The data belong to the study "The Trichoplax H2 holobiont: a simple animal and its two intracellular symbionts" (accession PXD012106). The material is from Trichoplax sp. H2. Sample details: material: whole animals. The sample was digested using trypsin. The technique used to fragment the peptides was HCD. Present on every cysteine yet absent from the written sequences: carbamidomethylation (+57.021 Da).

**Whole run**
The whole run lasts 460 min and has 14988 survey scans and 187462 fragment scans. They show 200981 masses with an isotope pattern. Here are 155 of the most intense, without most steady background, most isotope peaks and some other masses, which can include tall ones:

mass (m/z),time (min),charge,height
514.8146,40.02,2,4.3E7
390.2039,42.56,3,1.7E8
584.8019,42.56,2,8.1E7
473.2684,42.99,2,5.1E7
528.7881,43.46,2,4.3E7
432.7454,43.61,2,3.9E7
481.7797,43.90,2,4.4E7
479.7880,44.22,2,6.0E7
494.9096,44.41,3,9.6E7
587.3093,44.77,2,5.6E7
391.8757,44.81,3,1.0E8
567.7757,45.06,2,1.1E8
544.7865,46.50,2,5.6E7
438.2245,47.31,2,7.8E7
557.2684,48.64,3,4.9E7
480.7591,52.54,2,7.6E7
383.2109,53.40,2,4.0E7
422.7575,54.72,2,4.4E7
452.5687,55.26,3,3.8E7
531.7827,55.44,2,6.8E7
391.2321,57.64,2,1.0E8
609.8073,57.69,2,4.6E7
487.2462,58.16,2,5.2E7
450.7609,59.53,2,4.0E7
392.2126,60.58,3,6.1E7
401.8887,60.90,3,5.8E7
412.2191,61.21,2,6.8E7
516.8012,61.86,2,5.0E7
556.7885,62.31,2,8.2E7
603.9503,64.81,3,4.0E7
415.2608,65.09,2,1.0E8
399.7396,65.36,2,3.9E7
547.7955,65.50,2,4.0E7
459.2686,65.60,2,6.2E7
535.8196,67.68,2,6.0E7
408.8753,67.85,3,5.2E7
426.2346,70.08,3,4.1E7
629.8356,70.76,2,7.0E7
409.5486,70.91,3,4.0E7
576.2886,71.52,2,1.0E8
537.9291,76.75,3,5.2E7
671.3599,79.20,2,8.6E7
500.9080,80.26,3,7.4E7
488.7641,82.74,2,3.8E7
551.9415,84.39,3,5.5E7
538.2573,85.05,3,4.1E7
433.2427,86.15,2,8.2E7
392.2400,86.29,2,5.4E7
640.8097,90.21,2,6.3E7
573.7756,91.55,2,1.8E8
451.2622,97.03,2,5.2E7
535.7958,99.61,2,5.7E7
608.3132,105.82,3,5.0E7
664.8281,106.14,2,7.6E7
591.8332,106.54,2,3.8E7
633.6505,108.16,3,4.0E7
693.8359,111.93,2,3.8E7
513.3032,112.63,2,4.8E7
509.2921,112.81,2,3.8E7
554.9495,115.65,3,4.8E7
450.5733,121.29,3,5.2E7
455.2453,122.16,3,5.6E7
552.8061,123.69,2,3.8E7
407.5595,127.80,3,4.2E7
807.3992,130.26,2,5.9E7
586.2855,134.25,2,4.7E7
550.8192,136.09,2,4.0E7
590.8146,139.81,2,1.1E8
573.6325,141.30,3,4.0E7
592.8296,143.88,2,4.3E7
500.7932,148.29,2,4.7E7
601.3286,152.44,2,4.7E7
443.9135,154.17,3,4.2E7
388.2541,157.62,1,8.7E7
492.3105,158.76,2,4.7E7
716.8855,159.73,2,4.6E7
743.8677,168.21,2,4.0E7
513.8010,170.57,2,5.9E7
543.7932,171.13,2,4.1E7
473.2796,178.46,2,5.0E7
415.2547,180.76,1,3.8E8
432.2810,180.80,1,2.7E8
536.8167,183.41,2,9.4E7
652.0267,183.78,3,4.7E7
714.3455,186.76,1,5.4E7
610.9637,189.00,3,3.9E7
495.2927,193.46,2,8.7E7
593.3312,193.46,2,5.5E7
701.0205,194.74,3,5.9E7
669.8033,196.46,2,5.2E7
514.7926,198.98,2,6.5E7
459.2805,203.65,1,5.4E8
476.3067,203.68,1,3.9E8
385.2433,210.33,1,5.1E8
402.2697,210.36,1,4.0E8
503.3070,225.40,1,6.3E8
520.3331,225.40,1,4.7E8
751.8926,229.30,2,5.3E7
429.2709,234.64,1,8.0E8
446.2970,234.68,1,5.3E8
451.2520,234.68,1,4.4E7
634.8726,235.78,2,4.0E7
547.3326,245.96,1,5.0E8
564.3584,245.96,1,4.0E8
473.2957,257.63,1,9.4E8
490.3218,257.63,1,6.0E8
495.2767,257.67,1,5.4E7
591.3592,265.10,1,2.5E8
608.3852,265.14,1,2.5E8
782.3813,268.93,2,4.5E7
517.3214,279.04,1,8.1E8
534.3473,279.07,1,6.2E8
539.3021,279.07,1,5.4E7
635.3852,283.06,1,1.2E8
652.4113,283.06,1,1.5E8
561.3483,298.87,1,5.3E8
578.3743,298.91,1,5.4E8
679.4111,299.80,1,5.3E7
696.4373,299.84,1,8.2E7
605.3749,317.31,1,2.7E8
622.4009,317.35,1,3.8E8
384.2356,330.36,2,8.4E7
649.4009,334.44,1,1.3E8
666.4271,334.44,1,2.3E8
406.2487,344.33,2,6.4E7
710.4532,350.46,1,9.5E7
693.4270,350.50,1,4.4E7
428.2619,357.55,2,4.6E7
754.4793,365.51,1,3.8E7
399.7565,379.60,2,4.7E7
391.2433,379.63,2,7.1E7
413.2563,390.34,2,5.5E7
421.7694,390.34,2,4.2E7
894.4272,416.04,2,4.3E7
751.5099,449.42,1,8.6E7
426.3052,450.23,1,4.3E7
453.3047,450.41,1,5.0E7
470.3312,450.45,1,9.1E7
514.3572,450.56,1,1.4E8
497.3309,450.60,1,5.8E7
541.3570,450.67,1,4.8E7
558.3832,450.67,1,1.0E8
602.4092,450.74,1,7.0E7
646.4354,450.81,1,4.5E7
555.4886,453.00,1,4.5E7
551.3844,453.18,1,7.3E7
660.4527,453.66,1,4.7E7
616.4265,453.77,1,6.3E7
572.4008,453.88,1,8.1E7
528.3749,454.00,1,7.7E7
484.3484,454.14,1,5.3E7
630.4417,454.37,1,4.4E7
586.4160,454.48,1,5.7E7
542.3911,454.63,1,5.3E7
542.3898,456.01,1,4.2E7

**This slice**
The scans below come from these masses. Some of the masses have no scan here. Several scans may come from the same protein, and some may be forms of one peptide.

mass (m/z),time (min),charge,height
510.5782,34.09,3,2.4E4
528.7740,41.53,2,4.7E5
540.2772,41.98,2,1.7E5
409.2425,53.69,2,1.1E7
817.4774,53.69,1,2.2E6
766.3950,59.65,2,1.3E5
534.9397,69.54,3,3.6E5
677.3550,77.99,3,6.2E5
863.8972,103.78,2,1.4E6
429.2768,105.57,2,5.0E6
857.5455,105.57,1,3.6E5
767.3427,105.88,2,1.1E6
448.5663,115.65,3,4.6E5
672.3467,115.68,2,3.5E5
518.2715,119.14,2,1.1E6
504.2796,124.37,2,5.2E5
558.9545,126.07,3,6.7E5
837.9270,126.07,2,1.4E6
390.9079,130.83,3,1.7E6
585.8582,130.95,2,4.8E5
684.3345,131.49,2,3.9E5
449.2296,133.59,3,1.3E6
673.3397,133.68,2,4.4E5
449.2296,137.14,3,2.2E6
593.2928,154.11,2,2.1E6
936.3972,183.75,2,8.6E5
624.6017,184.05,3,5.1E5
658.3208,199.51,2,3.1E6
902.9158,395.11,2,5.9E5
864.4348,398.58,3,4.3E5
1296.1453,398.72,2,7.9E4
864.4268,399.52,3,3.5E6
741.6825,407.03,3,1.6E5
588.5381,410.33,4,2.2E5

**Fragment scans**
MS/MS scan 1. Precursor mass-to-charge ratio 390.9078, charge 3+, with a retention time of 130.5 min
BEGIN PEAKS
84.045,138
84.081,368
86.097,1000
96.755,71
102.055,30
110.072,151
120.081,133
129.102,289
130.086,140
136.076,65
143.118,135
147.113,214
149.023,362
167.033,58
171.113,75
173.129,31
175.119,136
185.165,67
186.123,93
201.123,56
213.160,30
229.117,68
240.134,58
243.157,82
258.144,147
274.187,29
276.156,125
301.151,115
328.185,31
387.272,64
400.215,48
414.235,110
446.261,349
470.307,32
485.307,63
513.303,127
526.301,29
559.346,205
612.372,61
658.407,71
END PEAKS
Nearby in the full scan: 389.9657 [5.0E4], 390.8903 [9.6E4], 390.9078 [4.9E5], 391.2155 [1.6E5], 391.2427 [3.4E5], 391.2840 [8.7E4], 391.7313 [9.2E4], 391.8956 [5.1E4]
Fragment ions:
y1	147.11
y2	276.16
y4	446.26
y5	559.35
y6	658.41
b2	186.12
b3	301.15
b4	414.24
b5	513.30
b6	612.37
y1-H2O	129.10
y1-NH3	130.09
y2-H2O	258.14
a5	485.31
internal LG-CO	143.12
internal LG	171.11
internal IV-CO	185.17
internal DI-CO	201.12
internal IV	213.16
internal DI	229.12
internal DIV	328.19
imm(E-H2O)	84.05
imm(K-NH3)	84.08
imm(L/I)	86.10
imm(E)	102.06
Best hit: GKDIVVLGIEK
Probability correct: 99%

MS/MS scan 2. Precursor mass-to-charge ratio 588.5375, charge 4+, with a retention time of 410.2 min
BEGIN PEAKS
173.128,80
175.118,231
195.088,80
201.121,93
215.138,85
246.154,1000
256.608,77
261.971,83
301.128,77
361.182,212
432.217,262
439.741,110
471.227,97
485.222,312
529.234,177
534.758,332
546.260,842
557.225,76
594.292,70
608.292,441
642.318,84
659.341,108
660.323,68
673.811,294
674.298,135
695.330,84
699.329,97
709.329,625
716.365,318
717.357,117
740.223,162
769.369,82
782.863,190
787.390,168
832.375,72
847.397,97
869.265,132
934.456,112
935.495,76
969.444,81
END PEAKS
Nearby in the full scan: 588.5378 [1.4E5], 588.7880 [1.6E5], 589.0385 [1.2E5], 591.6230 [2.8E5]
Fragment ions:
y1	175.12
y2	246.15
y3	361.18
y4	432.22
y5	546.26
y6	659.34
y7	716.37
b6	717.36
b7	832.38
b8	969.44
b8 2+	485.22
b9 2+	534.76
b10 2+	608.29
b11 2+	673.81
b12 2+	709.33
b13 2+	782.86
y5-NH3	529.23
internal SL-CO	173.13
internal SL	201.12
Best hit: KICSLDDHVFMAFAGLNADAR
Probability correct: 99%

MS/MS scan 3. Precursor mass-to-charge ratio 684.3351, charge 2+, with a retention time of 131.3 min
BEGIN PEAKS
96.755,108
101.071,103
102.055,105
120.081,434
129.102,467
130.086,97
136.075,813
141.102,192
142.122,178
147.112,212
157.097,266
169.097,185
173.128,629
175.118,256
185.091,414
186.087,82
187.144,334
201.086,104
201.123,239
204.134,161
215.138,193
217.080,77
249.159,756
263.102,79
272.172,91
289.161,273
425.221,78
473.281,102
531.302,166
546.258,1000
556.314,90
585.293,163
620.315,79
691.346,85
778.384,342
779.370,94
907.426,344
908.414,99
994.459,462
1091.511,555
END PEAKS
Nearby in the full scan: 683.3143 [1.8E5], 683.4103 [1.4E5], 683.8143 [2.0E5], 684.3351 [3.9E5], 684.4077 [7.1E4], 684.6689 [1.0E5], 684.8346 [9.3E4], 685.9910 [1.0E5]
Fragment ions:
y1	175.12
y2	272.17
y6	691.35
y7	778.38
y8	907.43
y9	994.46
y10	1091.51
y10 2+	546.26
a2	249.16
internal AP-CO	141.10
internal PS-CO	157.10
internal AP	169.10
internal PS	185.09
internal NA	186.09
internal SE	217.08
imm(E)	102.06
imm(F)	120.08
imm(Y)	136.08
Best hit: LYPSESSFNAPR
Probability correct: 99%

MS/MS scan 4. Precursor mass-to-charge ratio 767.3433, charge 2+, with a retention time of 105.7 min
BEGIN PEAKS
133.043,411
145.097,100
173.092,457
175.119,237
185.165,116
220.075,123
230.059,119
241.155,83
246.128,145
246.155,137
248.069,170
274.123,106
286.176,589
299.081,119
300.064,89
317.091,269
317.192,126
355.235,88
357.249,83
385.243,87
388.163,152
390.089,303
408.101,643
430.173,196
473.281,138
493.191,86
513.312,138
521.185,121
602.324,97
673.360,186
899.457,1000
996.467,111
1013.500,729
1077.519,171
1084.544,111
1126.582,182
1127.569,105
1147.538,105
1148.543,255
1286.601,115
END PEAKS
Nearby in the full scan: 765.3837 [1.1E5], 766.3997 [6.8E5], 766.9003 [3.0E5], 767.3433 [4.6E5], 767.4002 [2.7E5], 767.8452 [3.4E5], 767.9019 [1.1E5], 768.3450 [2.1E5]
Fragment ions:
y1	175.12
y2	246.16
y4	473.28
y5	602.32
y6	673.36
y8	899.46
y9	1013.50
y10	1126.58
y11	1286.60
b2	248.07
b3	408.10
b4	521.19
y9-NH3	996.47
b2-H2O	230.06
b3-H2O	390.09
a1	133.04
a2	220.08
a4	493.19
internal CI-CO	246.13
internal CI	274.12
internal CIN	388.16
Best hit: CSCINPEAENIAR
Probability correct: 99%

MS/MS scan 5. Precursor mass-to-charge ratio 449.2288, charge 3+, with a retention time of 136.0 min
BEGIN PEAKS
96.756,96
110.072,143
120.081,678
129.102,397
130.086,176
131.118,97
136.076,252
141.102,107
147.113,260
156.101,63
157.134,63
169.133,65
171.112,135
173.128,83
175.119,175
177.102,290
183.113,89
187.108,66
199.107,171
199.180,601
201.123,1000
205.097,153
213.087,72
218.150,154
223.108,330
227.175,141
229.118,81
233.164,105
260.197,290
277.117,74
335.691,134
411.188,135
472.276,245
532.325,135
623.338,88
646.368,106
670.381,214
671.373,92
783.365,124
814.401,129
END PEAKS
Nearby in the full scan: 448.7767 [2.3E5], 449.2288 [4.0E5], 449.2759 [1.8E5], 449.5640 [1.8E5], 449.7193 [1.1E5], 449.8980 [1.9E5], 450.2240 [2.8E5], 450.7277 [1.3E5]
Fragment ions:
y1	147.11
y2	218.15
y8	814.40
b2	229.12
y1-H2O	129.10
y1-NH3	130.09
a2	201.12
imm(H)	110.07
imm(F)	120.08
Best hit: DIGFVSSVHADAK
Probability correct: 90%

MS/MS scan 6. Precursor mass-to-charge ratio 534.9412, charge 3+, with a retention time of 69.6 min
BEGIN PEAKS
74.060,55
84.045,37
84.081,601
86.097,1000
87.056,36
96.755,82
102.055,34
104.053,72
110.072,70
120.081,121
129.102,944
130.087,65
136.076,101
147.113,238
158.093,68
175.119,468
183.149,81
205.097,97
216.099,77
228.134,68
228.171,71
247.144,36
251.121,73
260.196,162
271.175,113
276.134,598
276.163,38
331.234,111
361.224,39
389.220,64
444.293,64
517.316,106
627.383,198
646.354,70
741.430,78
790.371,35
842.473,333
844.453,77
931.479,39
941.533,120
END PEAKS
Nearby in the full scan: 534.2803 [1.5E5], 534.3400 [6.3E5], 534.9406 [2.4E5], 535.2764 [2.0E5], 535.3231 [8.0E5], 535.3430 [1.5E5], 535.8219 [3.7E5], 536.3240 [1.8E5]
Fragment ions:
y1	175.12
y4	444.29
y6	646.35
y8	844.45
y9	931.48
b2	228.13
y1-NH3	158.09
imm(T)	74.06
imm(K-NH3)	84.08
imm(L/I)	86.10
imm(N)	87.06
Best hit: INSNDKSPTSDVIGR
Probability correct: 90%

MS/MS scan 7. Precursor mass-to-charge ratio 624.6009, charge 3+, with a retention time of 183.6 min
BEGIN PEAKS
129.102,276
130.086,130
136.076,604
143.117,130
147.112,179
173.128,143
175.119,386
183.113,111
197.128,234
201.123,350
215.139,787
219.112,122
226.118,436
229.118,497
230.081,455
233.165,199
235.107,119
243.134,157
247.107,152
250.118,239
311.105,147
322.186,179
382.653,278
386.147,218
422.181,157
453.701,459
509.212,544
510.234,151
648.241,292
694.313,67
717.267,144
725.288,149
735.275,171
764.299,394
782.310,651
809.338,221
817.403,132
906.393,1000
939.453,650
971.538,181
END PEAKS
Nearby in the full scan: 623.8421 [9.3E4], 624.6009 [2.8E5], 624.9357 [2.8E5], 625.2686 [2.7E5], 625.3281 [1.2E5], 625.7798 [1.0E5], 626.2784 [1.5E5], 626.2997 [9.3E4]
Fragment ions:
y1	175.12
y3	422.18
y4	509.21
y6	725.29
y7	782.31
b2	243.13
y7-H2O	764.30
y7-H2O 2+	382.65
a2	215.14
internal PQC	386.15
internal PQCFD	648.24
internal PQCFDS	735.28
Best hit: EIPQCFDSLGTDSSCR
Probability correct: 90%

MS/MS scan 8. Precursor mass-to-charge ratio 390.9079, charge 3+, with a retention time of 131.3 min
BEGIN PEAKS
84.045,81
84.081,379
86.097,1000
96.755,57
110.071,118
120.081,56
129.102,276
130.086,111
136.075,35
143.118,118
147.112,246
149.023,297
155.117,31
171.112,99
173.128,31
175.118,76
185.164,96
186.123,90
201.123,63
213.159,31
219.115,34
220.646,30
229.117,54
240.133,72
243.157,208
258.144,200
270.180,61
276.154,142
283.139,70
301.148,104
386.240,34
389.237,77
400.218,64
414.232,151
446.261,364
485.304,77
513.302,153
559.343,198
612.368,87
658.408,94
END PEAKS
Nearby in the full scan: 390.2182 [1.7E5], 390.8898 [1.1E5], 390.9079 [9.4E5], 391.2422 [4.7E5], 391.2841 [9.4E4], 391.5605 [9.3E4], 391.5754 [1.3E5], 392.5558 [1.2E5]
Same precursor as scan 1. Shared peaks include that scan's b4, b5, b6, y1, y2, y4, y5 and y6.
Fragment ions:
y1	147.11
y2	276.15
y3	389.24
y4	446.26
y5	559.34
y6	658.41
b2	186.12
b3	301.15
b4	414.23
b5	513.30
b6	612.37
y1-H2O	129.10
y1-NH3	130.09
y2-H2O	258.14
b3-H2O	283.14
a4	386.24
a5	485.30
internal LG-CO	143.12
internal LG	171.11
internal IV-CO	185.16
internal DI-CO	201.12
internal IV	213.16
internal DI	229.12
internal VLG	270.18
imm(E-H2O)	84.05
imm(K-NH3)	84.08
imm(L/I)	86.10
Best hit: GKDIVVLGIEK
Probability correct: 99%

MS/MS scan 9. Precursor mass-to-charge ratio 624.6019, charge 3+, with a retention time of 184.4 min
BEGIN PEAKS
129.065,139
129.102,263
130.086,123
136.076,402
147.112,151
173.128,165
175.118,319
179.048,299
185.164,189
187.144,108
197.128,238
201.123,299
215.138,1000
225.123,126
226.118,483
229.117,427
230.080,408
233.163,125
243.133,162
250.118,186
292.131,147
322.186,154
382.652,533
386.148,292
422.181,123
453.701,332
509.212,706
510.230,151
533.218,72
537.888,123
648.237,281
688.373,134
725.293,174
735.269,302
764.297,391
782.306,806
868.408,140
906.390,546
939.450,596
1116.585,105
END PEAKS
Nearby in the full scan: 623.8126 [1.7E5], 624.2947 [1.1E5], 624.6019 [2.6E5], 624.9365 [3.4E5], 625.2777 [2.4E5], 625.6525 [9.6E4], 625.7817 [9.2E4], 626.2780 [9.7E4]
Same precursor as scan 7. Recurring here: that scan's b2, y1, y3, y4, y6 and y7.
Fragment ions:
y1	175.12
y3	422.18
y4	509.21
y6	725.29
y7	782.31
b2	243.13
y7-H2O	764.30
y7-H2O 2+	382.65
b2-H2O	225.12
a2	215.14
internal PQC	386.15
internal PQCF	533.22
Best hit: EIPQCFDSLGTDSSCR
Probability correct: 90%

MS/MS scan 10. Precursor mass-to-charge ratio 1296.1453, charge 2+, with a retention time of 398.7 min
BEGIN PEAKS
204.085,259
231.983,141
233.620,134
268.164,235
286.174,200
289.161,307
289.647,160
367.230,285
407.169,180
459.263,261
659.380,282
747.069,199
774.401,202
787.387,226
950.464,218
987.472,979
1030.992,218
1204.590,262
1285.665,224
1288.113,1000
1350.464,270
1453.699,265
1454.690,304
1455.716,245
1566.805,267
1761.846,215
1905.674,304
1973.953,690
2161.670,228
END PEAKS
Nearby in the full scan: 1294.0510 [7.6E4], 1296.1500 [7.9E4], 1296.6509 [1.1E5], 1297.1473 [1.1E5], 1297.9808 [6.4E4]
Fragment ions:
y2	289.16
y4	459.26
y7	787.39
y8	950.46
y12	1453.70
y13	1566.81
b3	286.17
b12	1285.67
b3-H2O	268.16
b4-H2O	367.23
y12 isotope	1454.69
Best hit: AITVFSPDGHLFQVEYAQEAVNR
Probability correct: 90%

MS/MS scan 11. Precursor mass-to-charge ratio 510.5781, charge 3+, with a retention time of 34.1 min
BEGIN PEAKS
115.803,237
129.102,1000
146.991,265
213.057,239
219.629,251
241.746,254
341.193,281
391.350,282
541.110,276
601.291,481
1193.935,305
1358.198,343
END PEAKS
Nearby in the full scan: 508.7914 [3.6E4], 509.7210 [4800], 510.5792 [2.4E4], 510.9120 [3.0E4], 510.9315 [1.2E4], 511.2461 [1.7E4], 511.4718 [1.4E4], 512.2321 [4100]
Fragment ions:
y3	341.19
b6	601.29
y1-H2O	129.10
Best hit: SKENAAISSADDHGK
Probability correct: 60%

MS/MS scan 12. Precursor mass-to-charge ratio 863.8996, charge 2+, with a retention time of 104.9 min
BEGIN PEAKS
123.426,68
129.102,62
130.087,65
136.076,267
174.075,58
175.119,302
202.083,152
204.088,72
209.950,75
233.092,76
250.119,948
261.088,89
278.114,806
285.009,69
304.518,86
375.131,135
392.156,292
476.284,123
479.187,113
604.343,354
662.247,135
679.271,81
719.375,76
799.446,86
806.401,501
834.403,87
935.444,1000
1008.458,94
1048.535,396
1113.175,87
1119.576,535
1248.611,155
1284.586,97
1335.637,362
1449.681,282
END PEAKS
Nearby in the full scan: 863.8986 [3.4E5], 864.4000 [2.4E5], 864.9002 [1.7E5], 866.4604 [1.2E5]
Fragment ions:
y1	175.12
y4	476.28
y5	604.34
y6	719.38
y7	806.40
y8	935.44
y9	1048.54
y10	1119.58
y11	1248.61
y12	1335.64
y13	1449.68
b2	278.11
b3	392.16
b4	479.19
b6	679.27
b2-NH3	261.09
b3-NH3	375.13
b6-NH3	662.25
a2	250.12
internal NS	202.08
imm(Y)	136.08
Best hit: NYNSEAIESDQSTIR
Probability correct: 99%

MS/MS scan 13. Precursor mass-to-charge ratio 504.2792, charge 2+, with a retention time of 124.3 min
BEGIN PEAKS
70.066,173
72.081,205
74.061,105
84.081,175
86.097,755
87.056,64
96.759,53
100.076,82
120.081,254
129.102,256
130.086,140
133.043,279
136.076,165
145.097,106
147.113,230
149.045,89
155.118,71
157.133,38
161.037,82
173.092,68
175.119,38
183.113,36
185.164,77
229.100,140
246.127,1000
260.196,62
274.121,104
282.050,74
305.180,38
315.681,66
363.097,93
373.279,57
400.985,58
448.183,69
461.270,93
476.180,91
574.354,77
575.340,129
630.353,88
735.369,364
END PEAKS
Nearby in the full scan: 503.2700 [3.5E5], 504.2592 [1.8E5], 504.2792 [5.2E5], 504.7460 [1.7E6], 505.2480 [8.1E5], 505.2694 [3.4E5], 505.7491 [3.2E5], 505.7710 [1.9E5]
Fragment ions:
y1	147.11
y3	305.18
y5	461.27
y6	574.35
b2	173.09
y1-H2O	129.10
y1-NH3	130.09
a2	145.10
imm(V)	72.08
imm(T)	74.06
imm(K-NH3)	84.08
imm(L/I)	86.10
imm(N)	87.06
imm(F)	120.08
Best hit: ATNFLGVTGK
Probability correct: 99%

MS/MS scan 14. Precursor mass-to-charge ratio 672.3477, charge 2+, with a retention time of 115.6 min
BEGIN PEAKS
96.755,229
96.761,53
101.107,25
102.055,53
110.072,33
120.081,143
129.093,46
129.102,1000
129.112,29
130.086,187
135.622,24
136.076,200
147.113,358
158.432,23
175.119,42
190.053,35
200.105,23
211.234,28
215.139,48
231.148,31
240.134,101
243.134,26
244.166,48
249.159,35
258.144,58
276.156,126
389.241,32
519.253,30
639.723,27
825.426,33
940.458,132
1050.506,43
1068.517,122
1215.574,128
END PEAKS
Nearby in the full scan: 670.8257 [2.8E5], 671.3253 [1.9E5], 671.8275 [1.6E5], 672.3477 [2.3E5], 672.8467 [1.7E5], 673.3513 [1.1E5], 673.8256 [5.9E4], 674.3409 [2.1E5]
Fragment ions:
y1	147.11
y2	276.16
y3	389.24
y7	825.43
y8	940.46
y10	1215.57
b4	519.25
b9	1068.52
y1-H2O	129.10
y1-NH3	130.09
y2-H2O	258.14
b9-H2O	1050.51
a1	101.11
imm(E)	102.06
imm(F)	120.08
Best hit: KFQDTFTSIEK
Probability correct: 99%

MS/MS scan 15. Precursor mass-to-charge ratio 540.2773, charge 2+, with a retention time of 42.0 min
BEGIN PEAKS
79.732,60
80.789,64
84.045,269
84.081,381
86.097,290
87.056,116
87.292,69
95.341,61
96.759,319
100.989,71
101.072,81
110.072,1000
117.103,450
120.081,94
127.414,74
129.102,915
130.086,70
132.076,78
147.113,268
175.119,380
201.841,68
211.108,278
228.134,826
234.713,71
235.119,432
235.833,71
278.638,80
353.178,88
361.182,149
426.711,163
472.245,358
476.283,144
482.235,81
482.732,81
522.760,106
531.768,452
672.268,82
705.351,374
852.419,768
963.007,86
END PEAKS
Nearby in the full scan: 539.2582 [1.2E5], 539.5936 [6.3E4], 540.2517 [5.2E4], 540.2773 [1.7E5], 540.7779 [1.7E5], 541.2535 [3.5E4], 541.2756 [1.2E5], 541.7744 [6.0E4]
Fragment ions:
y1	175.12
y3	361.18
y6	705.35
y6 2+	353.18
y7	852.42
y7 2+	426.71
b2	228.13
y4-NH3	472.25
b2-NH3	211.11
parent-NH3 2+	531.77
imm(E-H2O)	84.05
imm(K-NH3)	84.08
imm(Q)	101.07
imm(F)	120.08
Best hit: VQFSEKGER
Probability correct: 70%

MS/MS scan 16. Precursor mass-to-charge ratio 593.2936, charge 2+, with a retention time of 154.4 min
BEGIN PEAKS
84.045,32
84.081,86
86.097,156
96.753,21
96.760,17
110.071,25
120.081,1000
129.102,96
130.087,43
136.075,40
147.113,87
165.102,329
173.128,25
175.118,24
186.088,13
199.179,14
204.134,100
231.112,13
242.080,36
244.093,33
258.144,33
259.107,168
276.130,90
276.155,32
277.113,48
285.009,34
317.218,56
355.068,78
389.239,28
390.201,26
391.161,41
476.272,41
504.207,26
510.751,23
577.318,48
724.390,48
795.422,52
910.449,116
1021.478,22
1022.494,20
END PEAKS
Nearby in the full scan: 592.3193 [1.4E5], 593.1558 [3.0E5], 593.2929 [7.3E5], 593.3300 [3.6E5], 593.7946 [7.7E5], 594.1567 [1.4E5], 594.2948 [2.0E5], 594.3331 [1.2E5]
Fragment ions:
y1	147.11
y2	276.16
y3	389.24
y4	476.27
y5	577.32
y6	724.39
y7	795.42
y8	910.45
b2	276.13
b3	391.16
y1-H2O	129.10
y1-NH3	130.09
y2-H2O	258.14
y9-H2O 2+	510.75
b2-NH3	259.11
internal QD	244.09
imm(E-H2O)	84.05
imm(K-NH3)	84.08
imm(L/I)	86.10
imm(F)	120.08
Best hit: FQDAFTSIEK
Probability correct: 99%

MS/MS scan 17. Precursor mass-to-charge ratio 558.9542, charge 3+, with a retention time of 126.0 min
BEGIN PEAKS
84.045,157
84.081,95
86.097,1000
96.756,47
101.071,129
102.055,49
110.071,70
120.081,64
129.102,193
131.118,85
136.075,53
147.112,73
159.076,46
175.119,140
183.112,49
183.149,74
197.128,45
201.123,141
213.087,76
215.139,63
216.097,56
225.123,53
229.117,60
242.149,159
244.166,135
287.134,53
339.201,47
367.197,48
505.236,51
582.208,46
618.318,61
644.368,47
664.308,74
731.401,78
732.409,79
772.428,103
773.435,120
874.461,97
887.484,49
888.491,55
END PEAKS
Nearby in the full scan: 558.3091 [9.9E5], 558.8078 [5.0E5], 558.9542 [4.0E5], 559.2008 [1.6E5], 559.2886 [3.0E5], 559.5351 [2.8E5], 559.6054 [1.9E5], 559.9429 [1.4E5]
Fragment ions:
y1	147.11
y6	664.31
b2	216.10
b3	287.13
y1-H2O	129.10
y2-NH3	201.12
internal IQP	339.20
imm(Q-NH3)	84.05
imm(K-NH3)	84.08
imm(L/I)	86.10
imm(Q)	101.07
Best hit: SQAVSSIQPLATCNAK
Probability correct: 90%

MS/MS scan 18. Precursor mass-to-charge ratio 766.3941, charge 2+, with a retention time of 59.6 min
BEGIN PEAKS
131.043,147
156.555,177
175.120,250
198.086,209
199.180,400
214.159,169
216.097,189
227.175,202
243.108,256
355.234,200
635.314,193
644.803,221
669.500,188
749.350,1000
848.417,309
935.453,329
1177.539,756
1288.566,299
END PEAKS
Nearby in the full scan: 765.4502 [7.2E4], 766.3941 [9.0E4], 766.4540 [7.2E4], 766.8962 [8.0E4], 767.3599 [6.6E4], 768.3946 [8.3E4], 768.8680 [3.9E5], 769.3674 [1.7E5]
Fragment ions:
y1	175.12
y6	635.31
y7	749.35
y8	848.42
y9	935.45
y11	1177.54
b2	227.18
b3	355.23
y12-NH3	1288.57
y12-NH3 2+	644.80
a2	199.18
internal QS-H2O	198.09
internal QS	216.10
internal QN	243.11
Best hit: LLQNQSVNSTNSAR
Probability correct: 99%

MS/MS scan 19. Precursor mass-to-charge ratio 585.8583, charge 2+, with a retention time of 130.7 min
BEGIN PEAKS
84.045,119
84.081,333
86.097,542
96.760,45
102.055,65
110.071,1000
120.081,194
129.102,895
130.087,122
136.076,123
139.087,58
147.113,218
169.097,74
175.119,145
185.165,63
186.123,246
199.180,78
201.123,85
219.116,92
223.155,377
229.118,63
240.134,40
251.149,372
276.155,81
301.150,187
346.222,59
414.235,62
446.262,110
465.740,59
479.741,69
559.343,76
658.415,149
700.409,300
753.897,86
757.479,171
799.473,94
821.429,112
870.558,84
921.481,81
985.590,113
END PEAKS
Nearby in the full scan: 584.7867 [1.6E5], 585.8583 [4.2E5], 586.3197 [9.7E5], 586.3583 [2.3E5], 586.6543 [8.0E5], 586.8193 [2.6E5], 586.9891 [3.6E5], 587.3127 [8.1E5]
The same neutral mass as scan 8, at another charge. Shared peaks include scan 8's b2, b3, b4, y1, y2, y4, y5 and y6.
Fragment ions:
y1	147.11
y2	276.16
y4	446.26
y5	559.34
y6	658.42
y7	757.48
y8	870.56
y9	985.59
b2	186.12
b3	301.15
b4	414.24
y1-H2O	129.10
y1-NH3	130.09
b2-NH3	169.10
imm(E-H2O)	84.05
imm(K-NH3)	84.08
imm(L/I)	86.10
imm(E)	102.06
Best hit: GKDIVVLGIEK
Probability correct: 99%

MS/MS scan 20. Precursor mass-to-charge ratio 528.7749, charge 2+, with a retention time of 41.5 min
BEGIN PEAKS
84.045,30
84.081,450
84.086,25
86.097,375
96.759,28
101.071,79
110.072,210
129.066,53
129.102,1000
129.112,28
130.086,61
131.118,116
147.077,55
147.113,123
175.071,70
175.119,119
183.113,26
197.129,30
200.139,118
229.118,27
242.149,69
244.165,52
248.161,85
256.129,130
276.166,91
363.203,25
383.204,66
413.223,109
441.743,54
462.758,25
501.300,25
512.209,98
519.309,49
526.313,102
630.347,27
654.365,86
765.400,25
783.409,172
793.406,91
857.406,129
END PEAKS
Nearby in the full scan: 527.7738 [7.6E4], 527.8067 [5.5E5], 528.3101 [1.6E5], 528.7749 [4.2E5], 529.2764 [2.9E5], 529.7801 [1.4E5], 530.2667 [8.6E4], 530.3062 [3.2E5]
Fragment ions:
y1	175.12
y2	276.17
y3	413.22
y4	526.31
y5	654.37
y6	783.41
y7 2+	441.74
b2	175.07
y6-H2O	765.40
y6-H2O 2+	383.20
b3-H2O	256.13
a2	147.08
imm(E-H2O)	84.05
imm(L/I)	86.10
imm(Q)	101.07
imm(H)	110.07
imm(R)	129.11
Best hit: SSVEQLHTR
Probability correct: 99%

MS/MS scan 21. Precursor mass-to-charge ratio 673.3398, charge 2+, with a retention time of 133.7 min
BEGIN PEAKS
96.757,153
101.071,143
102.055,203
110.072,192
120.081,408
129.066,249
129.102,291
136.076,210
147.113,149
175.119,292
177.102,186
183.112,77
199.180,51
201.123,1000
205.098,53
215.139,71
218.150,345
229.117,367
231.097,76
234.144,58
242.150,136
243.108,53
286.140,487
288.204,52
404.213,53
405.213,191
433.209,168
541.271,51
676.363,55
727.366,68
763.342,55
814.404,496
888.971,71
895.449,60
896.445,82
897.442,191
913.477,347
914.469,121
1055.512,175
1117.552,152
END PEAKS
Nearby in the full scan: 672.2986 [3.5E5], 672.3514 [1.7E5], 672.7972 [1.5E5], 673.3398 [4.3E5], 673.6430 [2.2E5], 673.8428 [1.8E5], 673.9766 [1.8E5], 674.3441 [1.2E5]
Same neutral mass as scan 5, in a different charge state, but 2 min earlier. The peaks in common include scan 5's b2, y1, y2 and y8.
Fragment ions:
y1	147.11
y2	218.15
y4	404.21
y5	541.27
y7	727.37
y8	814.40
y9	913.48
y11	1117.55
b2	229.12
b3	286.14
b4	433.21
y1-H2O	129.10
y9-H2O	895.45
y9-NH3	896.45
a2	201.12
a4	405.21
internal GF-CO	177.10
internal GF	205.10
imm(H)	110.07
imm(F)	120.08
Best hit: DIGFVSSVHADAK
Probability correct: 99%

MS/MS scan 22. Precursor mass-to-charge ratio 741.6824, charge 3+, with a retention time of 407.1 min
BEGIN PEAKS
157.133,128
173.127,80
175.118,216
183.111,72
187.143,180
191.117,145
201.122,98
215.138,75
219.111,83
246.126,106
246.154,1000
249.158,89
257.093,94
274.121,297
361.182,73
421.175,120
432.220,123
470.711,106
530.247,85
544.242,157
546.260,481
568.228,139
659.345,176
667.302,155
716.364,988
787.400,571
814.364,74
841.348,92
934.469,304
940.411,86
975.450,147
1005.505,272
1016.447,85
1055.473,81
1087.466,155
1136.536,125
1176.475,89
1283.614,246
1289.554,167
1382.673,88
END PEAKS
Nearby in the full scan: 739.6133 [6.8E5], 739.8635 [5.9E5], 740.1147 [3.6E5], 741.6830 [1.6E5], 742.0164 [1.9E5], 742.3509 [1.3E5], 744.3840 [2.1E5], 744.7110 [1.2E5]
Against scan 2, this peptide measures about 128.10 Da lighter. The peaks in common include scan 2's y1, y2, y3, y4, y5, y6 and y7. Moved by the same mass, divided by the ion's charge: scan 2's b8 to 841.35 (b7 here), b8 2+ to 421.18 (b7 2+ here), b9 2+ to 470.71 (b8 2+ here), b10 2+ to 544.24 (b9 2+ here).
Fragment ions:
y1	175.12
y2	246.15
y3	361.18
y4	432.22
y5	546.26
y6	659.35
y7	716.36
y8	787.40
y9	934.47
y10	1005.51
y11	1136.54
y12	1283.61
y13	1382.67
y18 2+	975.45
y19 2+	1055.47
b2	274.12
b7	841.35
b7 2+	421.18
b8	940.41
b8 2+	470.71
b9	1087.47
b9 2+	544.24
b11	1289.55
b19-NH3 2+	1016.45
a2	246.13
internal SL-CO	173.13
internal SL-H2O	183.11
internal AF-CO	191.12
internal SL	201.12
internal AF	219.11
Best hit: ICSLDDHVFMAFAGLNADAR
Probability correct: 99%

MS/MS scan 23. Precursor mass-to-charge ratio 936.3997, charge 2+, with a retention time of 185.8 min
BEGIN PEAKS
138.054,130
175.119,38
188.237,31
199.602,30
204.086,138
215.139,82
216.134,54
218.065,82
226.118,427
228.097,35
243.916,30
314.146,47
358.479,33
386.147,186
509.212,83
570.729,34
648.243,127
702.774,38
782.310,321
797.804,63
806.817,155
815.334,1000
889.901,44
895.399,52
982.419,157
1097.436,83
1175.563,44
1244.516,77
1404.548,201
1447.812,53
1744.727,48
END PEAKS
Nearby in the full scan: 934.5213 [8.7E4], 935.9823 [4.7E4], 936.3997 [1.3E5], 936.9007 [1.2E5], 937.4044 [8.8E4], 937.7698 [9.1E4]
The same neutral mass as scan 9, at another charge. Recurring here: that scan's y1, y4 and y7.
Fragment ions:
y1	175.12
y4	509.21
y7	782.31
y8	895.40
y9	982.42
y10	1097.44
y11	1244.52
y12	1404.55
y12 2+	702.77
y14 2+	815.33
y14-NH3 2+	806.82
a2	215.14
internal PQ	226.12
internal PQC	386.15
internal PQCFD	648.24
Best hit: EIPQCFDSLGTDSSCR
Probability correct: 99%

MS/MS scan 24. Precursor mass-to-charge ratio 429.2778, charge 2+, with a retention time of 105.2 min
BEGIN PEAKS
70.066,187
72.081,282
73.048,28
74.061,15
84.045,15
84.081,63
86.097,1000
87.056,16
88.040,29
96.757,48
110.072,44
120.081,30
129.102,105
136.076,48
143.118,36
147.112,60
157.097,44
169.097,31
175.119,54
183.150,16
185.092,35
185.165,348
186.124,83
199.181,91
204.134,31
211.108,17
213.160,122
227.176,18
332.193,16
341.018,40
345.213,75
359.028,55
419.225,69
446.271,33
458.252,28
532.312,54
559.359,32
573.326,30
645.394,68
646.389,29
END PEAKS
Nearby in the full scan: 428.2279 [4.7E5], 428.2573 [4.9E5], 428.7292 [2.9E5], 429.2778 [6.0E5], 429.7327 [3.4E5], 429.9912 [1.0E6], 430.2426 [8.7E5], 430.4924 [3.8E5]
Fragment ions:
y1	147.11
y2	204.13
y4	332.19
y5	419.23
y6	532.31
y7	645.39
b2	213.16
y1-H2O	129.10
y2-H2O	186.12
a2	185.17
internal II-CO	199.18
internal II	227.18
imm(V)	72.08
imm(K-NH3)	84.08
imm(L/I)	86.10
Best hit: VIILSGAGK
Probability correct: 99%

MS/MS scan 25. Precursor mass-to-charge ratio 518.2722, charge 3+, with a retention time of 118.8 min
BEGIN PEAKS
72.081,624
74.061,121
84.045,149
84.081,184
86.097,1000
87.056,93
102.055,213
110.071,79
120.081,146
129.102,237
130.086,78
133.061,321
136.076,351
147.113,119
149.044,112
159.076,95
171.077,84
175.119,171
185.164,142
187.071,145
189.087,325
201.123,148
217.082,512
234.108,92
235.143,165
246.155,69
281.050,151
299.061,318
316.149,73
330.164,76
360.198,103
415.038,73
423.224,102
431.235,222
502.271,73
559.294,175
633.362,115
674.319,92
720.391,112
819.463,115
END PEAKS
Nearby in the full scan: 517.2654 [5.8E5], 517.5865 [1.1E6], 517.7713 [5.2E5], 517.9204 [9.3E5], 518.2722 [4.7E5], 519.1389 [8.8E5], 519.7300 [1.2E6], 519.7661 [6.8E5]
Fragment ions: no assignments
Best hit: unidentified

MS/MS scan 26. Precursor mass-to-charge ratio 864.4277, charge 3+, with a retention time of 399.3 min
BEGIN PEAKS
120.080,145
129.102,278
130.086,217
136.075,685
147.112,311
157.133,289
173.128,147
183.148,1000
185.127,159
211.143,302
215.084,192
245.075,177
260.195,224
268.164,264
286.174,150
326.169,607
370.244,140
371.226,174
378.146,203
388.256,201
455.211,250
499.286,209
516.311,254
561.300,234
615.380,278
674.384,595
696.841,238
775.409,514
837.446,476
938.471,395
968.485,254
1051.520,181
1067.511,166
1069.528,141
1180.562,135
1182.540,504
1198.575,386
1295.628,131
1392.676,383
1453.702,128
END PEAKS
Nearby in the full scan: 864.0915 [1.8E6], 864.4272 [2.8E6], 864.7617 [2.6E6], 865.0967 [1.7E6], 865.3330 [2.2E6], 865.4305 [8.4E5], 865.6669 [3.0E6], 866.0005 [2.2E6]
Fragment ions:
y1	147.11
y2	260.20
y3	388.26
y4	516.31
y5	615.38
y6	775.41
y7	938.47
y8	1067.51
y9	1182.54
y11	1392.68
y11 2+	696.84
b5	561.30
b6	674.38
b7	837.45
b8	968.49
b9	1069.53
b10	1198.58
b11	1295.63
y1-H2O	129.10
y1-NH3	130.09
y3-H2O	370.24
y3-NH3	371.23
y4-NH3	499.29
b9-H2O	1051.52
b10-H2O	1180.56
internal PI-CO	183.15
internal PI	211.14
internal DE	245.08
internal PID	326.17
internal EPID	455.21
imm(F)	120.08
imm(Y)	136.08
Best hit: KGFEVIYMTEPIDEYCVQQLK via the M+1 peak
Probability correct: 90%

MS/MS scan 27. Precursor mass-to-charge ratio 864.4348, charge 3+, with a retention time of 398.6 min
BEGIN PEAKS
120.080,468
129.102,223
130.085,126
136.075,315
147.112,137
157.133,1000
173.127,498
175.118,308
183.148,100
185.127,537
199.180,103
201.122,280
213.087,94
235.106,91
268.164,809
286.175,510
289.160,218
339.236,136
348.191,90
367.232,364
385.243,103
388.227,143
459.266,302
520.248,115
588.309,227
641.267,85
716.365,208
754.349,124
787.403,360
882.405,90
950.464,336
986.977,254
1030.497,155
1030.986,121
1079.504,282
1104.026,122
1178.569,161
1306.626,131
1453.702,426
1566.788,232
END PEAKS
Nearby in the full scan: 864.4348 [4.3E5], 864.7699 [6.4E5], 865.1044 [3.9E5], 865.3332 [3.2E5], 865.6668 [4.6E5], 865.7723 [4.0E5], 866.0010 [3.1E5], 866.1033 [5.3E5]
Same neutral mass as scan 10, at another charge and at about the same time. Shared peaks include scan 10's b3, y2, y4, y7, y8, y12 and y13.
Fragment ions:
y1	175.12
y2	289.16
y3	388.23
y4	459.27
y5	588.31
y6	716.37
y7	787.40
y8	950.46
y9	1079.50
y10	1178.57
y11	1306.63
y12	1453.70
y13	1566.79
y17 2+	986.98
y18 2+	1030.50
y19 2+	1104.03
b2	185.13
b3	286.18
b4	385.24
b3-H2O	268.16
b4-H2O	367.23
a2	157.13
internal TV-CO	173.13
internal TV	201.12
internal PD	213.09
internal FS	235.11
internal TVF	348.19
internal PDGHL	520.25
imm(F)	120.08
imm(Y)	136.08
Best hit: AITVFSPDGHLFQVEYAQEAVNR
Probability correct: 99%

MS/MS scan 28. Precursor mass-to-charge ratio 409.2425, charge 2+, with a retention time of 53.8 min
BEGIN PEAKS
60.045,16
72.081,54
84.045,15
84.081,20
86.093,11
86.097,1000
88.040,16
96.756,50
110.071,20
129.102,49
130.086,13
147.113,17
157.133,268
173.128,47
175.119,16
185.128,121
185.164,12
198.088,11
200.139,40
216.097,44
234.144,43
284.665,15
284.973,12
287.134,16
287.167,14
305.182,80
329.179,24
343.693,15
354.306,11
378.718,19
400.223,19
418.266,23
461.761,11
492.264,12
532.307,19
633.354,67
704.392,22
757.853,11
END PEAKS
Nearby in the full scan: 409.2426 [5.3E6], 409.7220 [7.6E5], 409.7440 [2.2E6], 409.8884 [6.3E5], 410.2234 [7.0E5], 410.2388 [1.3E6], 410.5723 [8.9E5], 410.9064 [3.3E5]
Fragment ions:
y1	147.11
y2	234.14
y3	305.18
y4	418.27
y5	532.31
y6	633.35
y7	704.39
b2	185.13
b4	400.22
y1-H2O	129.10
y1-NH3	130.09
y3-H2O	287.17
y7-H2O 2+	343.69
a2	157.13
internal TN-H2O	198.09
internal TN	216.10
internal ATN	287.13
internal TNI	329.18
imm(S)	60.05
imm(K-NH3)	84.08
imm(L/I)	86.10
Best hit: LATNIASK
Probability correct: 99%

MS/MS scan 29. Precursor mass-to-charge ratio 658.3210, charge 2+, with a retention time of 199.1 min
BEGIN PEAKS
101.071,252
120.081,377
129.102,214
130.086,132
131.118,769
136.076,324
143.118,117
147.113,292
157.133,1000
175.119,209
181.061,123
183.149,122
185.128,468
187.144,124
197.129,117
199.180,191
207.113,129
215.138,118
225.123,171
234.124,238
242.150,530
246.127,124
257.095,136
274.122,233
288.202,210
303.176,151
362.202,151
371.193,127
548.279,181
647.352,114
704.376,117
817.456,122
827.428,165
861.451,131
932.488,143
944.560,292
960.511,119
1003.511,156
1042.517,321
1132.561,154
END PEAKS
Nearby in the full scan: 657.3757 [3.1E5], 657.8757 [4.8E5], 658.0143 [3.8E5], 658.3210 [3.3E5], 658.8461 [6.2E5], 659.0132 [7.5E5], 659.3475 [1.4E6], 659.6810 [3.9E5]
Fragment ions:
y1	147.11
y7	827.43
y9	1042.52
b2	274.12
y1-H2O	129.10
y1-NH3	130.09
a2	246.13
imm(Q)	101.07
imm(F)	120.08
Best hit: LCSQDAFFSIK
Probability correct: 90%
Further peaks fit a co-eluting peptide: AIEADGLVWGASK [z=2] - b2 185.13, y4 362.20, y5 548.28, y6 647.35, y8 817.46, y9 932.49, y11 1132.56

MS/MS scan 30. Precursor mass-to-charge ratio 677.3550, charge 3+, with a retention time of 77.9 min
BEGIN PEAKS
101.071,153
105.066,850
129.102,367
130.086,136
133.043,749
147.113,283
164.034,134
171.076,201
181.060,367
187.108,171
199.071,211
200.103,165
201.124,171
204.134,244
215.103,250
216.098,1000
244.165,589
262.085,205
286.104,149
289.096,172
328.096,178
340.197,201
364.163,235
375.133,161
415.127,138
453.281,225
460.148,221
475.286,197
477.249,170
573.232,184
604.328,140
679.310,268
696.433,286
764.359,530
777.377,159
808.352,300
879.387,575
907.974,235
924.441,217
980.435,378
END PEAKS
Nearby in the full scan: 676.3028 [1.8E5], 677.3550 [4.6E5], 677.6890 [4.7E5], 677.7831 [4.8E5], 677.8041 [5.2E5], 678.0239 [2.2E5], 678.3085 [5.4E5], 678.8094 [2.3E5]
Fragment ions:
y1	147.11
y2	244.17
y6	696.43
y18 2+	907.97
b2	216.10
y1-H2O	129.10
y1-NH3	130.09
b2-NH3	199.07
b3-NH3	286.10
internal PNK	340.20
internal PNKL	453.28
imm(Q)	101.07
Best hit: SQSSAQATTSSAQVPNKLPK
Probability correct: 60%
Further peaks fit a co-eluting peptide: VDCTAESDLCGK [z=2] - y2 204.13, b2 215.10, y3 364.16, b3 375.13, y4 477.25, y6 679.31, y7 808.35, y8 879.39, y9 980.44

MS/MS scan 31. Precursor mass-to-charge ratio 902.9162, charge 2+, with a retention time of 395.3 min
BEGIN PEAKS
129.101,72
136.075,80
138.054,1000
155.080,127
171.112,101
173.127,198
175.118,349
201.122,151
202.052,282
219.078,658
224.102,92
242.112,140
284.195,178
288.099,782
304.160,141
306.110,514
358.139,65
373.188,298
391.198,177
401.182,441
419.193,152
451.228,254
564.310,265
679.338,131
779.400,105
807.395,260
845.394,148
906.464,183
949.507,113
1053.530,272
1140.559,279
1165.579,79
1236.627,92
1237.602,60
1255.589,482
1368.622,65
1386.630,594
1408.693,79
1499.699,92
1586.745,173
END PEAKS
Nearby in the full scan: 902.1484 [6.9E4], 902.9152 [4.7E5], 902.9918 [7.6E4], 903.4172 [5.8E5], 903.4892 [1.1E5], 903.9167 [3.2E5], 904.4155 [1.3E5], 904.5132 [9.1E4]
Fragment ions: no assignments
Best hit: no peptide assigned

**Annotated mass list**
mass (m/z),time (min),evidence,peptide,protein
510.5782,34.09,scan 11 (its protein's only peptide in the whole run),SKENAAISSADDHGK (uncertain),"Expressed protein (B3S1P0), if the peptide is right (rests on one peptide)"
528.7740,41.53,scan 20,SSVEQLHTR,PDZ domain-containing protein (B3RLJ3)
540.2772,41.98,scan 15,VQFSEKGER (uncertain),"Gamma-aminobutyric acid type B receptor subunit 2 (B3RTK9), if the peptide is right"
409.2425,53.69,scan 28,LATNIASK,"Delta(3,5)-Delta(2,4)-dienoyl-CoA isomerase, mitochondrial (B3RL87)"
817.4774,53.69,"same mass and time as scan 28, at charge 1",LATNIASK,"Delta(3,5)-Delta(2,4)-dienoyl-CoA isomerase, mitochondrial (B3RL87)"
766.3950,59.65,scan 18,LLQNQSVNSTNSAR,PDZ domain-containing protein (B3RLJ3)
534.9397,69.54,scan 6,INSNDKSPTSDVIGR,PDZ domain-containing protein (B3RLJ3)
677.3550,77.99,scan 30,SQSSAQATTSSAQVPNKLPK (uncertain),"PDZ domain-containing protein (B3RLJ3), if the peptide is right"
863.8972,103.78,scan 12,NYNSEAIESDQSTIR,Proteasome subunit alpha type (B3S6N2)
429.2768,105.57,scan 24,VIILSGAGK,"Delta(3,5)-Delta(2,4)-dienoyl-CoA isomerase, mitochondrial (B3RL87)"
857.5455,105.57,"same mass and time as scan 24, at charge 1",VIILSGAGK,"Delta(3,5)-Delta(2,4)-dienoyl-CoA isomerase, mitochondrial (B3RL87)"
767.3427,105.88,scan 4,CSCINPEAENIAR,Solute carrier organic anion transporter family member (B3RLL1)
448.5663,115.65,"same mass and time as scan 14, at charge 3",KFQDTFTSIEK,"Delta(3,5)-Delta(2,4)-dienoyl-CoA isomerase, mitochondrial (B3RL87)"
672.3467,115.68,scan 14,KFQDTFTSIEK,"Delta(3,5)-Delta(2,4)-dienoyl-CoA isomerase, mitochondrial (B3RL87)"
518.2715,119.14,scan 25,unknown,-
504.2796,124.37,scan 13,ATNFLGVTGK,Gamma-aminobutyric acid type B receptor subunit 2 (B3RTK9)
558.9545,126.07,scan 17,SQAVSSIQPLATCNAK,Solute carrier organic anion transporter family member (B3RLL1)
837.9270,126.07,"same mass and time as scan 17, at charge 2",SQAVSSIQPLATCNAK,Solute carrier organic anion transporter family member (B3RLL1)
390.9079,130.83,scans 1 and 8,GKDIVVLGIEK,Proteasome subunit alpha type (B3S6N2)
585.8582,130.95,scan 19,GKDIVVLGIEK,Proteasome subunit alpha type (B3S6N2)
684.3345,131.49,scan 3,LYPSESSFNAPR,Gamma-aminobutyric acid type B receptor subunit 2 (B3RTK9)
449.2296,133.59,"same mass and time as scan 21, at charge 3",DIGFVSSVHADAK,"Delta(3,5)-Delta(2,4)-dienoyl-CoA isomerase, mitochondrial (B3RL87)"
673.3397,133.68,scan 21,DIGFVSSVHADAK,"Delta(3,5)-Delta(2,4)-dienoyl-CoA isomerase, mitochondrial (B3RL87)"
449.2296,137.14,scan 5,DIGFVSSVHADAK,"Delta(3,5)-Delta(2,4)-dienoyl-CoA isomerase, mitochondrial (B3RL87)"
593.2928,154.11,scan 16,FQDAFTSIEK,"a variant or close relative of Delta(3,5)-Delta(2,4)-dienoyl-CoA isomerase, mitochondrial (B3RL87)"
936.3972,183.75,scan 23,EIPQCFDSLGTDSSCR,"Delta(3,5)-Delta(2,4)-dienoyl-CoA isomerase, mitochondrial (B3RL87)"
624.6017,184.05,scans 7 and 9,EIPQCFDSLGTDSSCR,"Delta(3,5)-Delta(2,4)-dienoyl-CoA isomerase, mitochondrial (B3RL87)"
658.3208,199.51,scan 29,LCSQDAFFSIK,"Delta(3,5)-Delta(2,4)-dienoyl-CoA isomerase, mitochondrial (B3RL87)"
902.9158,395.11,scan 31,unknown,-
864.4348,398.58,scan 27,AITVFSPDGHLFQVEYAQEAVNR,Proteasome subunit alpha type (B3S6N2)
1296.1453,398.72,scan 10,AITVFSPDGHLFQVEYAQEAVNR,Proteasome subunit alpha type (B3S6N2)
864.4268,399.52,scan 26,KGFEVIYMTEPIDEYCVQQLK via the M+1 peak,Hsp90 (B3S0J1)
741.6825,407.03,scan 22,ICSLDDHVFMAFAGLNADAR,Proteasome subunit alpha type (B3S6N2)
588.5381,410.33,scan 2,KICSLDDHVFMAFAGLNADAR,Proteasome subunit alpha type (B3S6N2)

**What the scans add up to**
- Scans 1, 2, 8, 10, 12, 19, 22 and 27: 5 peptides of Proteasome subunit alpha type (TRIADDRAFT_38177, B3S6N2, Trichoplax adhaerens). These scans cover residues 9-31, 40-50, 64-84 and 178-192 of its 228 residues.
- Scans 3 and 13: 2 peptides of Gamma-aminobutyric acid type B receptor subunit 2 (TRIADDRAFT_24350, B3RTK9, Trichoplax adhaerens). These scans cover residues 22-33 and 243-252 of its 593 residues. Scan 15 may belong here too.
- Scans 4 and 17: 2 peptides of Solute carrier organic anion transporter family member (TRIADDRAFT_1068, B3RLL1, Trichoplax adhaerens). These scans cover residues 424-439 and 483-495 of its 619 residues.
- Scans 5, 7, 9, 14, 16, 21, 23, 24, 28 and 29: 7 peptides of Delta(3,5)-Delta(2,4)-dienoyl-CoA isomerase, mitochondrial (TRIADDRAFT_20308, B3RL87, Trichoplax adhaerens) or of its close relatives.
- Scans 6, 18 and 20: 3 peptides of PDZ domain-containing protein (TRIADDRAFT_52022, B3RLJ3, Trichoplax adhaerens). These scans cover residues 171-184, 339-353 and 530-538 of its 663 residues. Scan 30 may belong here too.